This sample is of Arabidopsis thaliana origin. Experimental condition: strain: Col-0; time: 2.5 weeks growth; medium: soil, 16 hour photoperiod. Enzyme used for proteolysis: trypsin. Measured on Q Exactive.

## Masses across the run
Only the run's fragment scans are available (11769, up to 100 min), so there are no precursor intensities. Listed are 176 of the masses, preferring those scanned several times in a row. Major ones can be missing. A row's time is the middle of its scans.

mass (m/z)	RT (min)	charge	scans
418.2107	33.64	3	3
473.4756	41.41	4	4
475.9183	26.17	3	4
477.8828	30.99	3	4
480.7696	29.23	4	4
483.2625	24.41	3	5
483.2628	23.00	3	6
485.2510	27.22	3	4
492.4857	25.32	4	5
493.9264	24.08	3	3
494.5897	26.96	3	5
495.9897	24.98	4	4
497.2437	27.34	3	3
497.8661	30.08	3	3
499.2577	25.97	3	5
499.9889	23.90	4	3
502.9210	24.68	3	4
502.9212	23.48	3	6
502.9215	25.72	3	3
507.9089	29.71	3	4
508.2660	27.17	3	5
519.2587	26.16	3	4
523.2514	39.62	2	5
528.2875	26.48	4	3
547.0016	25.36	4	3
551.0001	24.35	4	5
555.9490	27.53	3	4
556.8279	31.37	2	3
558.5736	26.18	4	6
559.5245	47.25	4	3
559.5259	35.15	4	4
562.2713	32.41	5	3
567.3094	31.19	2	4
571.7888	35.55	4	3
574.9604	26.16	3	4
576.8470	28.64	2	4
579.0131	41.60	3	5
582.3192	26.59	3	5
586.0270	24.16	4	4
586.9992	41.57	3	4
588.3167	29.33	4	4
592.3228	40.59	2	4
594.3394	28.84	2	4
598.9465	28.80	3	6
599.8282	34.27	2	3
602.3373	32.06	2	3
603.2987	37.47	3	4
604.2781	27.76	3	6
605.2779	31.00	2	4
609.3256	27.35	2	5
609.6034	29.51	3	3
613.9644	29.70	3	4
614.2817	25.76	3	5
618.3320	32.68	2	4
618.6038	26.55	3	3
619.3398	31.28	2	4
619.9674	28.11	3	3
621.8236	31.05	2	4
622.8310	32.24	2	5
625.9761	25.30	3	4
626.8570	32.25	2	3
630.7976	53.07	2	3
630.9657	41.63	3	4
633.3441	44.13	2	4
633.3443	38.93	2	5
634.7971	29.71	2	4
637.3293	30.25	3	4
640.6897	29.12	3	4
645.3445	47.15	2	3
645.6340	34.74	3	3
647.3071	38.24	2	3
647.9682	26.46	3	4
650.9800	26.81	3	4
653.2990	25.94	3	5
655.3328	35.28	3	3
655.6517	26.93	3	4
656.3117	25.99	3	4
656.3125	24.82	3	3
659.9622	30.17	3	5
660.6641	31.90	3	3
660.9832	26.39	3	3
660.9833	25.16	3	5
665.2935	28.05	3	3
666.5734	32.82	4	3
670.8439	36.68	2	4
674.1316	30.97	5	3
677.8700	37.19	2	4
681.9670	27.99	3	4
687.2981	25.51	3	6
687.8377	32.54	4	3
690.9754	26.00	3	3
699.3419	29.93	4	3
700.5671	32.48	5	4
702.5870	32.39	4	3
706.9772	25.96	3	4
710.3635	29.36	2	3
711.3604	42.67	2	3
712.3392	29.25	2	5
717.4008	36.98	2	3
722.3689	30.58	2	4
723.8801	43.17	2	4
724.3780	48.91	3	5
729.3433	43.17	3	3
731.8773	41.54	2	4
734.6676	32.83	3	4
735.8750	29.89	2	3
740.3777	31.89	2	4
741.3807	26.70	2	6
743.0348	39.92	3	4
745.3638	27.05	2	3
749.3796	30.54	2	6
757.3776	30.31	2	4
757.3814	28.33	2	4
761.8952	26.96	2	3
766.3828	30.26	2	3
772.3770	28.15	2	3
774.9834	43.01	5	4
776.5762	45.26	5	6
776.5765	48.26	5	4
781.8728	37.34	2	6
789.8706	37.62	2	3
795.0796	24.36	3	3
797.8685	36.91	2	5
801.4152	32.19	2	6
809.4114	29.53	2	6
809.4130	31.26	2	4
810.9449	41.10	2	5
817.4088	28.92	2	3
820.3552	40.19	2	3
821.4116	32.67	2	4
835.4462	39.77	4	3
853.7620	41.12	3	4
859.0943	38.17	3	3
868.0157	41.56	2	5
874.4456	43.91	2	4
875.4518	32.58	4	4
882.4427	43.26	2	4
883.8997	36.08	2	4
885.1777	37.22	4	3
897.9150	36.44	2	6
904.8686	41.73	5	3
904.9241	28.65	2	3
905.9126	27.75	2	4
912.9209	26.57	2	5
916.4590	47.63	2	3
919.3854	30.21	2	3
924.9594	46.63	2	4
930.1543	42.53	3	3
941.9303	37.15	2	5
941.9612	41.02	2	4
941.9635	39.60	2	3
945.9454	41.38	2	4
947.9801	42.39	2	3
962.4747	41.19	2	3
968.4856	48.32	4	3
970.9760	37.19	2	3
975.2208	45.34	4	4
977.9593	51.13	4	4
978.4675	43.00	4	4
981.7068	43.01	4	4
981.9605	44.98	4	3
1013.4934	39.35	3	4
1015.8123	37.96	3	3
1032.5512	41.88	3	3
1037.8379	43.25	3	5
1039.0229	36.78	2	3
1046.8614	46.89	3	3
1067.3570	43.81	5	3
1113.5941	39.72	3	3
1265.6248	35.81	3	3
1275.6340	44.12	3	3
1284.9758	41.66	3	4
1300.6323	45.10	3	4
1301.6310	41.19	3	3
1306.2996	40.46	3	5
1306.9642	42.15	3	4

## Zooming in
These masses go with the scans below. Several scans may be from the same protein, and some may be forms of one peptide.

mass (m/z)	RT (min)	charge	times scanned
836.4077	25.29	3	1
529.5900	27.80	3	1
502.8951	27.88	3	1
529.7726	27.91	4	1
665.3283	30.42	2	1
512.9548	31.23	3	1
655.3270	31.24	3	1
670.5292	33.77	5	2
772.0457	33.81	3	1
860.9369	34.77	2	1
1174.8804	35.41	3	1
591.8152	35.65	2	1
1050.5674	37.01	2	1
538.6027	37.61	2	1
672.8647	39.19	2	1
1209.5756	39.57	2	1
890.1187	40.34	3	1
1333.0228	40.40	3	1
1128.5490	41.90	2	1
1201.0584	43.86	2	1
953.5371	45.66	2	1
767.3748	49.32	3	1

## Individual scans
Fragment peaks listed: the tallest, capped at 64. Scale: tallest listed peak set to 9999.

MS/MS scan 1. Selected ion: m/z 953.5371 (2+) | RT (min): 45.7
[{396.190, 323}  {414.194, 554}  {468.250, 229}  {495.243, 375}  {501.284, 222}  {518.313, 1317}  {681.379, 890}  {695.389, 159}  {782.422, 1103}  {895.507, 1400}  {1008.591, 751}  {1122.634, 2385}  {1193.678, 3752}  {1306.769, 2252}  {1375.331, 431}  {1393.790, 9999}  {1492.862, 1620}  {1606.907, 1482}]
Marked peaks:
- 396.190: b4-H2O
- 414.194: b4
- 501.284: y4-NH3
- 518.313: y4
- 681.379: y5
- 695.389: b7-H2O
- 782.422: y6
- 895.507: y7
- 1008.591: y8
- 1122.634: y9
- 1193.678: y10
- 1306.769: y11
- 1393.790: y12
- 1492.862: y13
- 1606.907: y14
Top candidate: EAVNVSLANLLTYPFVR (0.90)
Protein: Beta carbonic anhydrase 1, chloroplastic (BCA1, P27140) (or a close relative)

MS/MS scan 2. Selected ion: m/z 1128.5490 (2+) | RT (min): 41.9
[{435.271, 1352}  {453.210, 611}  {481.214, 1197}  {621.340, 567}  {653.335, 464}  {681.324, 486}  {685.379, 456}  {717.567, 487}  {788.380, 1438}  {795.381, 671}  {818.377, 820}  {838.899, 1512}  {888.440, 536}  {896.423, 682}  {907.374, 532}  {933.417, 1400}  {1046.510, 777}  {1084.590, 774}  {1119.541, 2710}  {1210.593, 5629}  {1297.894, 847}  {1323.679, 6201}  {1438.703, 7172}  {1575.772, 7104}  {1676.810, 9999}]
Marked peaks:
- 435.271: y3
- 453.210: int VTHD
- 481.214: b4
- 621.340: y5
- 653.335: y11-H2O^2+
- 681.324: b6
- 788.380: y13^2+
- 795.381: y6
- 818.377: b7
- 838.899: y14^2+
- 888.440: y15^2+
- 896.423: y7
- 933.417: b8
- 1046.510: b9
- 1119.541: prec-H2O^2+
- 1210.593: y10
- 1323.679: y11
- 1438.703: y12
- 1575.772: y13
- 1676.810: y14
Top candidate: GFFEVTHDISNLTC[+71.0371]ADFLR (0.75)
Protein: Catalase-2 (CAT2, P25819) (or a close relative), if the peptide is right

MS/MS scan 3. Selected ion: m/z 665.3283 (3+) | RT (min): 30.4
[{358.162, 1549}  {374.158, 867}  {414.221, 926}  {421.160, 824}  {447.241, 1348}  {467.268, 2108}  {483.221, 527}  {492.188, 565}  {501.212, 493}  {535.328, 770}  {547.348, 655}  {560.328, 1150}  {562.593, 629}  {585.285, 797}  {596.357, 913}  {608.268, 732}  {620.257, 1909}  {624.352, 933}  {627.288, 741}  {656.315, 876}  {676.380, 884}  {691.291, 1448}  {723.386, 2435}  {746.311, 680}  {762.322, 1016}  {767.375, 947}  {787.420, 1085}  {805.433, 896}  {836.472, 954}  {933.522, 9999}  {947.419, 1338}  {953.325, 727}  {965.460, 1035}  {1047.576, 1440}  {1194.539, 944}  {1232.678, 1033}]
Marked peaks:
- 421.160: b3
- 447.241: y3
- 467.268: y7^2+
- 492.188: b4
- 560.328: y4
- 620.257: b5
- 624.352: int PLYLH
- 691.291: b6
- 723.386: y5
- 762.322: b7
- 787.420: y14^2+
- 836.472: y6
- 933.522: y7
- 947.419: b9
- 1047.576: y8
Top candidate: M[+15.9949]VC[+71.0371]AQAANANPLYLHYK (0.70)
Protein: Threonine synthase 1, chloroplastic (TS1, Q9S7B5), if the peptide is right

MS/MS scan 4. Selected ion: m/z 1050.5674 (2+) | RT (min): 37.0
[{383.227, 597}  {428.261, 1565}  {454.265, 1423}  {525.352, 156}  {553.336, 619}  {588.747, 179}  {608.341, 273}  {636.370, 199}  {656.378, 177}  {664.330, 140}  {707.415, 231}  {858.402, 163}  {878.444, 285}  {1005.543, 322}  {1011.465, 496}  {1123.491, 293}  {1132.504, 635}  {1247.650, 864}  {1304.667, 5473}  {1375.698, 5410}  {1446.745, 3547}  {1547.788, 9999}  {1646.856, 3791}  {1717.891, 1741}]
Marked peaks:
- 383.227: b4
- 428.261: y4
- 454.265: b5
- 553.336: b6
- 636.370: b7-H2O
- 656.378: y6
- 707.415: b8-H2O
- 1005.543: y9
- 1247.650: y12
- 1304.667: y13
- 1375.698: y14
- 1446.745: y15
- 1547.788: y16
- 1646.856: y17
- 1717.891: y18
Top candidate: PLTAAVTAAGGNASYVLDGVPR (0.90)
Protein: 3-phosphoshikimate 1-carboxyvinyltransferase (AT9943_LOCUS3390, A0A7G2DZ66)

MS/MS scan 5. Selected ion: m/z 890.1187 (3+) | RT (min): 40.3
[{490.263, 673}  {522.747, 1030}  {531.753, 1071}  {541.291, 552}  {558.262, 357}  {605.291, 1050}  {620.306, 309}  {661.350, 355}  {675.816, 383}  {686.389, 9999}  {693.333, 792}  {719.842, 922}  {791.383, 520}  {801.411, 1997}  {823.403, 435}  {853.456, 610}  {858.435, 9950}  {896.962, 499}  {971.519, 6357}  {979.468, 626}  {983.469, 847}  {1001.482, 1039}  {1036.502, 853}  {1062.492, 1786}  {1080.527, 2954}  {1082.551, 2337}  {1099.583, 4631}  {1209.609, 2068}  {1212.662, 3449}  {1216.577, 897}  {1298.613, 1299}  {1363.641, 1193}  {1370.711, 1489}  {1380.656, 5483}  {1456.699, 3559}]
Marked peaks:
- 490.263: y4
- 531.753: b10-H2O^2+
- 541.291: y10-H2O^2+
- 605.291: b11-H2O^2+
- 686.389: y6
- 693.333: b13^2+
- 719.842: b14-H2O^2+
- 791.383: b7
- 801.411: y7
- 858.435: y8
- 896.962: b17-H2O^2+
- 971.519: y9
- 979.468: b9
- 983.469: b19-NH3^2+
- 1062.492: b10-H2O
- 1082.551: y10-NH3
- 1099.583: y10
- 1212.662: y11
- 1298.613: b12
- 1370.711: y13
- 1456.699: b14
Top candidate: DFKPMTASTTFASAIQIGDPVSIDR (0.90)
Protein: Threonine synthase 1, chloroplastic (TS1, Q9S7B5)

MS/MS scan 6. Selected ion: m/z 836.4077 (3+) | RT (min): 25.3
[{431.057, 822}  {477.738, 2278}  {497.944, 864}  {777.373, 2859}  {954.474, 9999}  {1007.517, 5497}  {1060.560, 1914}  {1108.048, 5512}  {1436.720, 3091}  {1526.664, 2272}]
Marked peaks:
- 477.738: y8^2+
- 777.373: b16^2+
- 954.474: y8
- 1007.517: y19^2+
- 1108.048: y22^2+
- 1436.720: y13
Top candidate: YEGGSPAGSHKPNTAVPQAYYNAK (0.60)
Protein: tryptophan synthase (AXX17_At5g35860, A0A178UFQ0), if the peptide is right

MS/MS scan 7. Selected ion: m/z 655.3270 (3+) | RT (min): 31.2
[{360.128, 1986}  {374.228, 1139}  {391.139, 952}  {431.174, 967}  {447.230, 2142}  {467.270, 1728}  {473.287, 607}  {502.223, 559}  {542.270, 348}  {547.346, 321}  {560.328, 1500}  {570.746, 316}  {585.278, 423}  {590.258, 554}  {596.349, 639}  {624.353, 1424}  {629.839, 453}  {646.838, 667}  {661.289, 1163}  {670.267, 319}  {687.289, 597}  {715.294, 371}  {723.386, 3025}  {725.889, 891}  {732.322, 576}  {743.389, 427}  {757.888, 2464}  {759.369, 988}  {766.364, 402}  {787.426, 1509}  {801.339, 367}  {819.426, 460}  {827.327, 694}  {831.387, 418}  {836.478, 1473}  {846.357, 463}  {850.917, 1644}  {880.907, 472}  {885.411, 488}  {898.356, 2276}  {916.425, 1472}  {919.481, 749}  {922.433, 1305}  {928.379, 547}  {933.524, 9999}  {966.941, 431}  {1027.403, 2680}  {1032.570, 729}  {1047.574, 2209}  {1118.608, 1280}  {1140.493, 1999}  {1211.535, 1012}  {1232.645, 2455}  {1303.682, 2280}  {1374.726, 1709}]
Marked peaks:
- 391.139: b3
- 431.174: int C[+57.0215]AQA
- 447.230: y3
- 467.270: y7^2+
- 560.328: y4
- 624.353: int PLYLH
- 661.289: b6
- 715.294: b7-NH3
- 723.386: y5
- 732.322: b7
- 743.389: y13-NH3^2+
- 787.426: y14^2+
- 819.426: y6-NH3
- 836.478: y6
- 846.357: b8
- 933.524: y7
- 1047.574: y8
- 1118.608: y9
- 1232.645: y10
- 1303.682: y11
- 1374.726: y12
Top candidate: MVC[+57.0215]AQAANANPLYLHYK (0.99)
Protein: Threonine synthase 1, chloroplastic (TS1, Q9S7B5)

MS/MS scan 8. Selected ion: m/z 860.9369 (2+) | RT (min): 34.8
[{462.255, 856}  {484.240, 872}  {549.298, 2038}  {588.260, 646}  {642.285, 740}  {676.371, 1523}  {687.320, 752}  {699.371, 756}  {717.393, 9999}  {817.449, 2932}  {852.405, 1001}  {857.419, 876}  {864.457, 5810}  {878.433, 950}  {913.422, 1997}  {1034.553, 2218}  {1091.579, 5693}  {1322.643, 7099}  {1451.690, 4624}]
Marked peaks:
- 462.255: y4
- 484.240: int PASID
- 549.298: y5
- 687.320: b7
- 699.371: y7-H2O
- 852.405: prec-NH3^2+
- 857.419: b9
- 864.457: y8
- 1034.553: y10
- 1091.579: y11
- 1322.643: y13
- 1451.690: y14
Top candidate: AVVEGC[+71.0371]GGIFPASIDSK (0.40)
Protein: 3-phosphoshikimate 1-carboxyvinyltransferase, chloroplastic (At2g45300, P05466), if the peptide is right

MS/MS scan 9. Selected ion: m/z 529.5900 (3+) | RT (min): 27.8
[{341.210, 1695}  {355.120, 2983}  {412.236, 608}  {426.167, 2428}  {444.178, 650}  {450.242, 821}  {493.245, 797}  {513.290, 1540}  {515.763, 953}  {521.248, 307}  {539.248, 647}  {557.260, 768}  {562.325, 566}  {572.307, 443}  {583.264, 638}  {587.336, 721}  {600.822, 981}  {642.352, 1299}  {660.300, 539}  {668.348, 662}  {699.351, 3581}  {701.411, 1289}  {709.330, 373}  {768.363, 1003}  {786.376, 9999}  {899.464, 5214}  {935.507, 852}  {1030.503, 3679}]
Marked peaks:
- 355.120: b4-H2O
- 412.236: y4
- 426.167: b5-H2O
- 444.178: b5
- 450.242: y9^2+
- 513.290: y5
- 515.763: y10^2+
- 539.248: b6-H2O
- 557.260: b6
- 572.307: y11^2+
- 699.351: y7
- 768.363: y8-H2O
- 786.376: y8
- 899.464: y9
- 1030.503: y10
Top candidate: EGADAIMLSGETAHGK (0.90)
Protein: Plastidial pyruvate kinase 3, chloroplastic (PKP3, Q93Z53)

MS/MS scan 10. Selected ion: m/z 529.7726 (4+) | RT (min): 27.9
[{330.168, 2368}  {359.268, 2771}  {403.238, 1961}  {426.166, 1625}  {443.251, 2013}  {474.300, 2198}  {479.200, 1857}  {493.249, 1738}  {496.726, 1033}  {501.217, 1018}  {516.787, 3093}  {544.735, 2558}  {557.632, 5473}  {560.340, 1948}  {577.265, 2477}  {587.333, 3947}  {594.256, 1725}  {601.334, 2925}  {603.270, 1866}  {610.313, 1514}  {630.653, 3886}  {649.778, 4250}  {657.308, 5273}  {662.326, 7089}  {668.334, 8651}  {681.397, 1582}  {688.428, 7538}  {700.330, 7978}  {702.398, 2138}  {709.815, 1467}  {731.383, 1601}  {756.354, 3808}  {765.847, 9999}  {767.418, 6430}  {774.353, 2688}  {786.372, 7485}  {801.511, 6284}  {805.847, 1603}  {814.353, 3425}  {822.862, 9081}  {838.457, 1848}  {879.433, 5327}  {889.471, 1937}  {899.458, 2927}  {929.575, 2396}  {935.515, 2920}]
Marked peaks:
- 330.168: int TID
- 359.268: y3
- 443.251: int ITID
- 474.300: y4
- 557.632: y15^3+
- 594.256: b11^2+
- 649.778: b12-NH3^2+
- 668.334: y18^3+
- 681.397: y12^2+
- 688.428: y6
- 756.354: b14-H2O^2+
- 767.418: y14^2+
- 801.511: y7
- 879.433: y16^2+
- 929.575: y8
Top candidate: LNMSHGDHASHQITIDLVK (0.99)
Protein: Plastidial pyruvate kinase 3, chloroplastic (PKP3, Q93Z53)

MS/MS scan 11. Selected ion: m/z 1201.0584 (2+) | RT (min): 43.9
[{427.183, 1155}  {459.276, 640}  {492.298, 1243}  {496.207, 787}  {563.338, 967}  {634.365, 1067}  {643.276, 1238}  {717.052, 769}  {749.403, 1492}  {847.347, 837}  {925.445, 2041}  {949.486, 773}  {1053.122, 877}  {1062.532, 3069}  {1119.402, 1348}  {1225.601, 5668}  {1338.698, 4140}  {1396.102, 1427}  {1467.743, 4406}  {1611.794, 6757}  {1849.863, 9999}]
Marked peaks:
- 427.183: b4
- 492.298: y4
- 496.207: b5-H2O
- 563.338: y5
- 634.365: y6
- 643.276: b6-H2O
- 749.403: y7
- 847.347: b8
- 1062.532: y10
- 1225.601: y11
- 1338.698: y12
- 1467.743: y13
- 1611.794: y15
Top candidate: [-17.0265]-QDISSFEGSEIYNQADAAGFIR (0.99)
Protein: Argininosuccinate synthase, chloroplastic (At4g24830, Q9SZX3)

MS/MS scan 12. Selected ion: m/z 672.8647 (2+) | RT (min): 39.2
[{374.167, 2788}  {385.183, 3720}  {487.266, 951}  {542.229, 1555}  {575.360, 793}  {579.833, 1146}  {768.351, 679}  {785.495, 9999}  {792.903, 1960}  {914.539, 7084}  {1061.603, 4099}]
Marked peaks:
- 542.229: b5-H2O
- 575.360: y5
- 579.833: y10^2+
- 785.495: y7
- 914.539: y8
- 1061.603: y9
Top candidate: EGPFELPLSSIR (0.90)
Protein: NAD(P)-binding Rossmann-fold superfamily protein (At4g18810, F4JRN8)

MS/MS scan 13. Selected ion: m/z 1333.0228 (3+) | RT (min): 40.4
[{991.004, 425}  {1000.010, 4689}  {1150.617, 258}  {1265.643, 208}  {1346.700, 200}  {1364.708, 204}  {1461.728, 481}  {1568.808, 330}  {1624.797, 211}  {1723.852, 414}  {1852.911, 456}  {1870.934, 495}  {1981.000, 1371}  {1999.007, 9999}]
Marked peaks:
- 991.004: b19-H2O^2+
- 1000.010: b19^2+
- 1568.808: b15
- 1981.000: b19-H2O
- 1999.007: b19
Top candidate: [+42.0106]-AANGLMAASSVFLHRPVHPHFSFSSRTNQM[+15.9949]VPLGFK (0.45); alternatively [+42.0106]-AANGLM[+15.9949]AASSVFLHRPVHPHFSFSSRTNQMVPLGFK (0.15)
Same sequence; the site is what is uncertain.
Protein: 4-hydroxy-tetrahydrodipicolinate reductase 2, chloroplastic (DAPB2, Q8LB01), if the peptide is right

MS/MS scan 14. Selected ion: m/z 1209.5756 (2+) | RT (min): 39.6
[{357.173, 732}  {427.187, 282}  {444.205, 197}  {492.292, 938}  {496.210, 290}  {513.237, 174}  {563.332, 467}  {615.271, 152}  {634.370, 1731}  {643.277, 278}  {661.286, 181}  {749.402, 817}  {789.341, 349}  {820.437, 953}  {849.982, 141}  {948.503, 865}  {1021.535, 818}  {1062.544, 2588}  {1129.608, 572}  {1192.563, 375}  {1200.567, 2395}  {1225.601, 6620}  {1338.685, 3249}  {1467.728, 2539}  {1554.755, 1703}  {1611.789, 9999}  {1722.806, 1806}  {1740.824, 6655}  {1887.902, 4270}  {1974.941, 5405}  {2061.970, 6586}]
Relative to scan 11, the neutral mass is about 17.03 Da heavier. Recurring here: that scan's y5, y6, y7, y10, y11, y12, y13 and y15.
Marked peaks:
- 357.173: b3
- 427.187: b4-NH3
- 444.205: b4
- 492.292: y4
- 513.237: b5-H2O
- 563.332: y5
- 634.370: y6
- 661.286: b6-NH3
- 749.402: y7
- 789.341: b7-H2O
- 820.437: y8
- 948.503: y9
- 1062.544: y10
- 1200.567: prec-H2O^2+
- 1225.601: y11
- 1338.685: y12
- 1467.728: y13
- 1554.755: y14
- 1611.789: y15
- 1722.806: y16-H2O
- 1740.824: y16
- 1887.902: y17
- 1974.941: y18
- 2061.970: y19
Top candidate: QDISSFEGSEIYNQADAAGFIR (0.99)
Protein: Argininosuccinate synthase, chloroplastic (At4g24830, Q9SZX3)

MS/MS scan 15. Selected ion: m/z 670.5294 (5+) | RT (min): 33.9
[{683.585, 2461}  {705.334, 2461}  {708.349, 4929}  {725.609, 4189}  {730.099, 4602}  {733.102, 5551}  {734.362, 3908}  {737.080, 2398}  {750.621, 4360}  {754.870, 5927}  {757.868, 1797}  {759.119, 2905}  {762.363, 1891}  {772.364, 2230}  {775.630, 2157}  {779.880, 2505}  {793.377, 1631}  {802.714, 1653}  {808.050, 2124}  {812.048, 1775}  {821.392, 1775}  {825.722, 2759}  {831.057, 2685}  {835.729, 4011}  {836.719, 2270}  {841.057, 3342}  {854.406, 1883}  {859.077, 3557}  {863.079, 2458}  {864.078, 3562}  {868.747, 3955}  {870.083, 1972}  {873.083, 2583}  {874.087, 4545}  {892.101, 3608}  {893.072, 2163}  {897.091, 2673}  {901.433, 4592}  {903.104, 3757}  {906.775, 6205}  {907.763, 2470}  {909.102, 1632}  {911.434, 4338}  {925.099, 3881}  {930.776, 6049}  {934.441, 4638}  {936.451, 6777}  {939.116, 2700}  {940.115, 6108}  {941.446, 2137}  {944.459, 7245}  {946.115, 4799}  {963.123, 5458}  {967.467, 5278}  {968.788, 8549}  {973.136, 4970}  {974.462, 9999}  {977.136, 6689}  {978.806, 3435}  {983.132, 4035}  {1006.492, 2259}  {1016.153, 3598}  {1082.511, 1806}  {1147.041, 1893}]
Marked peaks: none made
Top candidate: not identified

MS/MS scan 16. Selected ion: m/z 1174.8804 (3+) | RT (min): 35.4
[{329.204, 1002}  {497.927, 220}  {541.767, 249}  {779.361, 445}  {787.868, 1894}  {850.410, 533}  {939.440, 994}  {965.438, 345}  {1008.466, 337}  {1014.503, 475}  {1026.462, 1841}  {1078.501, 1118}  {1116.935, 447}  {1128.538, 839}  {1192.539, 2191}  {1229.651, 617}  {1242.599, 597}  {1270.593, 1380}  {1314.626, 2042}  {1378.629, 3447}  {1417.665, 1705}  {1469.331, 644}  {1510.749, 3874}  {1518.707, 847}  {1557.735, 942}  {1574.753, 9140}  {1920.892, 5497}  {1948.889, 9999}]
Marked peaks:
- 779.361: y14-NH3^2+
- 787.868: y14^2+
- 850.410: y8
- 939.440: b8
- 1008.466: b9-H2O
- 1014.503: y10-CH4SO
- 1026.462: b9
- 1078.501: y10
- 1128.538: y11-CH4SO
- 1192.539: y11
- 1242.599: a11
- 1270.593: b11
- 1314.626: y12-CH4SO
- 1378.629: y12
- 1417.665: b12
- 1510.749: y14-CH4SO
- 1518.707: b13
- 1557.735: y14-NH3
- 1574.753: y14
- 1920.892: a18
- 1948.889: b18
Top candidate: YRPASSYNSPFFTTNSGAPVWNNNSSM[+15.9949]TVGPR (0.90)
Protein: Catalase-2 (CAT2, P25819)

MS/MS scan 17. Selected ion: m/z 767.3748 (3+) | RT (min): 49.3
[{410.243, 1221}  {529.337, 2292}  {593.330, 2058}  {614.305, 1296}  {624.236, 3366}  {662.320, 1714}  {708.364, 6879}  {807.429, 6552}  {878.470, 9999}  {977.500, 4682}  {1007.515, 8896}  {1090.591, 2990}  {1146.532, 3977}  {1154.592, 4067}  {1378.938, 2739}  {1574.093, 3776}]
Marked peaks:
- 410.243: b5-H2O
- 529.337: y5-CH4SO
- 593.330: y5
- 708.364: y6
- 807.429: y7
- 878.470: y8
- 1007.515: y9
- 1090.591: y10-CH4SO
- 1146.532: b11
- 1154.592: y10
Top candidate: GVTVAM[+15.9949]ELEEAFEAVDSM[+15.9949]LVK (0.90)
Protein: Phosphoribosylamine--glycine ligase, chloroplastic (PUR2, P52420)

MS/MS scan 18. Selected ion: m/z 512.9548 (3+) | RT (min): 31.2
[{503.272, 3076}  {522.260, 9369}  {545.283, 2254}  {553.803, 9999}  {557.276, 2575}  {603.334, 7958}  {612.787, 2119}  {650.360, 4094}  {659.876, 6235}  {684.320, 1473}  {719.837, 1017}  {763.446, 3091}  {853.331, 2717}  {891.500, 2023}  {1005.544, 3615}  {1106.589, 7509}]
Marked peaks:
- 503.272: y8^2+
- 522.260: y4
- 545.283: y9-NH3^2+
- 553.803: y9^2+
- 603.334: y10^2+
- 650.360: y5
- 659.876: y11^2+
- 763.446: y6
- 891.500: y7
- 1005.544: y8
- 1106.589: y9
Top candidate: AFLVTNQLKPYDK (0.99)
Protein: Zeta-carotene desaturase, chloroplastic/chromoplastic (ZDS1, Q38893)

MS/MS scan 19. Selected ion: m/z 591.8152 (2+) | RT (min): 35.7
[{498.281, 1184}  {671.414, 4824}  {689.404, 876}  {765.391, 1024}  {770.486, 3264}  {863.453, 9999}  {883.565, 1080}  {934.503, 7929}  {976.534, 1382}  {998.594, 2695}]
Marked peaks:
- 689.404: y6
- 863.453: y8
- 934.503: y9
Top candidate: TFASSVSGIWK (0.90)
Protein: Uncharacterized protein At2g44760 (O80515)

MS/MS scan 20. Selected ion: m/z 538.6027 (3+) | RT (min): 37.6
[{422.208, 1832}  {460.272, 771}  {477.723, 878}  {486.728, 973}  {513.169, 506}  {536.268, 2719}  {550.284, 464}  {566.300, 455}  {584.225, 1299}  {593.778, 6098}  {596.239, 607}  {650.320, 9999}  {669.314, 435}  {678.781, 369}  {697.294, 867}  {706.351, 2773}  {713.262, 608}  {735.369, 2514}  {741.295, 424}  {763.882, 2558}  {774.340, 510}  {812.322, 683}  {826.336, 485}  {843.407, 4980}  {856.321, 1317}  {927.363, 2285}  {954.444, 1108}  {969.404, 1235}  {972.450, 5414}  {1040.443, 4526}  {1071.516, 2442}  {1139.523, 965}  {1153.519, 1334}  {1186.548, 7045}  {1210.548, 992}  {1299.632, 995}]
Marked peaks:
- 422.208: y7^2+
- 477.723: y8-H2O^2+
- 486.728: y8^2+
- 536.268: y9^2+
- 593.778: y10^2+
- 650.320: y11^2+
- 706.351: y6
- 735.369: y13^2+
- 763.882: y14^2+
- 843.407: y7
- 954.444: y8-H2O
- 972.450: y8
- 1071.516: y9
- 1186.548: y10
- 1299.632: y11
Top candidate: SGGLLDVEHDMEALK (0.99)
Protein: Threonine synthase 1, chloroplastic (TS1, Q9S7B5)

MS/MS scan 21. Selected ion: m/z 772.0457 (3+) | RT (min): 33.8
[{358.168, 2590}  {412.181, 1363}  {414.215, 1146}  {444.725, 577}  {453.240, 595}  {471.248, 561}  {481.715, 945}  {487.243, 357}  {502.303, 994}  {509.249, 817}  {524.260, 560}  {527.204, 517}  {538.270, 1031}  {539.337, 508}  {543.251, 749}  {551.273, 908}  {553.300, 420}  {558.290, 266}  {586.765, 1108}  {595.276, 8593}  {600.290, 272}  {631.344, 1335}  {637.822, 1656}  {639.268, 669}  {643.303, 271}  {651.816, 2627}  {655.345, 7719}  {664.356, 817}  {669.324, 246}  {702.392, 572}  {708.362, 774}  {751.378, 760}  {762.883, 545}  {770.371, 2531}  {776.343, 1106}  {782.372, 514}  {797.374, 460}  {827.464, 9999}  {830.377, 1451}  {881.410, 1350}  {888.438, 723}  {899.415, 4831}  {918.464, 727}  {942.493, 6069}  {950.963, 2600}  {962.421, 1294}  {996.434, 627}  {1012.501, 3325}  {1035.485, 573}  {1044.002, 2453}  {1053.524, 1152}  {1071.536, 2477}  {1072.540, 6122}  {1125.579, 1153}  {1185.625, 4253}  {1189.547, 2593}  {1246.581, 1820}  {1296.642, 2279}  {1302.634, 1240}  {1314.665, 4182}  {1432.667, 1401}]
Marked peaks:
- 412.181: int PANE
- 414.215: b3
- 444.725: b7^2+
- 471.248: int DLLE
- 487.243: y4
- 509.249: b8^2+
- 524.260: int WHLS
- 551.273: b4
- 558.290: y5
- 586.765: b10-NH3^2+
- 595.276: b10^2+
- 643.303: b11-NH3^2+
- 651.816: b11^2+
- 655.345: y6
- 664.356: b5
- 708.362: b12^2+
- 751.378: b6
- 770.371: y7
- 782.372: y14^2+
- 830.377: b14^2+
- 881.410: y8-H2O
- 888.438: b7
- 899.415: y8
- 950.963: y17^2+
- 1012.501: y9
- 1035.485: y18-NH3^2+
- 1044.002: y18^2+
- 1125.579: y10
- 1189.547: b10
- 1302.634: b11
Top candidate: NLWHLSHEGDLLEDPANEPK (0.99)
Protein: Argininosuccinate synthase, chloroplastic (At4g24830, Q9SZX3)

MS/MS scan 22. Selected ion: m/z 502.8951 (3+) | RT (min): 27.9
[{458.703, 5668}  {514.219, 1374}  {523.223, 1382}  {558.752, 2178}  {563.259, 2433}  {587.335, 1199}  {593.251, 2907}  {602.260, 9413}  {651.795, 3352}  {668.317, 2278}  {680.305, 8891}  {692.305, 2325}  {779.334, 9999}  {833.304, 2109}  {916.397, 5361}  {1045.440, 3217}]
Marked peaks:
- 458.703: y7^2+
- 514.219: y8-H2O^2+
- 523.223: y8^2+
- 563.259: y4
- 593.251: y10-H2O^2+
- 602.260: y10^2+
- 651.795: y11^2+
- 680.305: y12^2+
- 692.305: y5
- 779.334: y6
- 916.397: y7
- 1045.440: y8
Top candidate: FGVSAEHSESWDR (0.99)
Protein: 3-phosphoshikimate 1-carboxyvinyltransferase (AT9943_LOCUS3390, A0A7G2DZ66)

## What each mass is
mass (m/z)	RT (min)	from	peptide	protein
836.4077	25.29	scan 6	YEGGSPAGSHKPNTAVPQAYYNAK (uncertain)	tryptophan synthase (A0A178UFQ0), if the peptide is right
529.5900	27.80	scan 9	EGADAIMLSGETAHGK	PKP3
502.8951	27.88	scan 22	FGVSAEHSESWDR	3-phosphoshikimate 1-carboxyvinyltransferase (A0A7G2DZ66)
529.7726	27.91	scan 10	LNMSHGDHASHQITIDLVK	PKP3
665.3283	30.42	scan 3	M[+15.9949]VC[+71.0371]AQAANANPLYLHYK (uncertain)	TS1, if the peptide is right
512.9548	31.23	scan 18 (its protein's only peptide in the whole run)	AFLVTNQLKPYDK	ZDS1 (rests on one peptide)
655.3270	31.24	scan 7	MVC[+57.0215]AQAANANPLYLHYK	TS1
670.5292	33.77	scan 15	unassigned	-
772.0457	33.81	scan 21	NLWHLSHEGDLLEDPANEPK	At4g24830
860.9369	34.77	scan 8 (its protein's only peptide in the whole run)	AVVEGC[+71.0371]GGIFPASIDSK (only a guess)	At2g45300, if the peptide is right (rests on one peptide)
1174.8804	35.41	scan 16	YRPASSYNSPFFTTNSGAPVWNNNSSM[+15.9949]TVGPR	CAT2
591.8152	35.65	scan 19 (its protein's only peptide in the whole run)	TFASSVSGIWK	Uncharacterized protein At2g44760 (O80515) (rests on one peptide)
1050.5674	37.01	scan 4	PLTAAVTAAGGNASYVLDGVPR	3-phosphoshikimate 1-carboxyvinyltransferase (A0A7G2DZ66)
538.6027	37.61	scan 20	SGGLLDVEHDMEALK	TS1
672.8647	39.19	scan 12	EGPFELPLSSIR	NAD(P)-binding Rossmann-fold superfamily protein (F4JRN8)
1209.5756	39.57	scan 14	QDISSFEGSEIYNQADAAGFIR	At4g24830
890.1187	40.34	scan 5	DFKPMTASTTFASAIQIGDPVSIDR	TS1
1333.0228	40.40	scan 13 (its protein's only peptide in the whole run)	[+42.0106]-AANGLMAASSVFLHRPVHPHFSFSSRTNQM[+15.9949]VPLGFK (only a guess)	DAPB2, if the peptide is right (rests on one peptide)
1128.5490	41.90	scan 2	GFFEVTHDISNLTC[+71.0371]ADFLR (uncertain)	CAT2 (or a close relative), if the peptide is right
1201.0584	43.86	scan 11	[-17.0265]-QDISSFEGSEIYNQADAAGFIR	At4g24830
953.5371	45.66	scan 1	EAVNVSLANLLTYPFVR	BCA1 (or a close relative)
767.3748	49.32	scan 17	GVTVAM[+15.9949]ELEEAFEAVDSM[+15.9949]LVK	PUR2

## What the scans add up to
- Scans 4 and 22: 2 peptides of 3-phosphoshikimate 1-carboxyvinyltransferase (AT9943_LOCUS3390, A0A7G2DZ66). These scans cover residues 186-207 and 300-312 of its 524 residues.
- Scans 5, 7 and 20: 3 peptides of Threonine synthase 1, chloroplastic (TS1, Q9S7B5). These scans cover residues 107-121, 362-378 and 383-407 of its 526 residues. Scan 3 may belong here too.
- Scans 9 and 10: 2 peptides of Plastidial pyruvate kinase 3, chloroplastic (PKP3, Q93Z53). These scans cover residues 130-148 and 398-413 of its 571 residues.
- Scans 11, 14 and 21: 2 peptides of Argininosuccinate synthase, chloroplastic (At4g24830, Q9SZX3). These scans cover residues 274-293 and 457-478 of its 494 residues.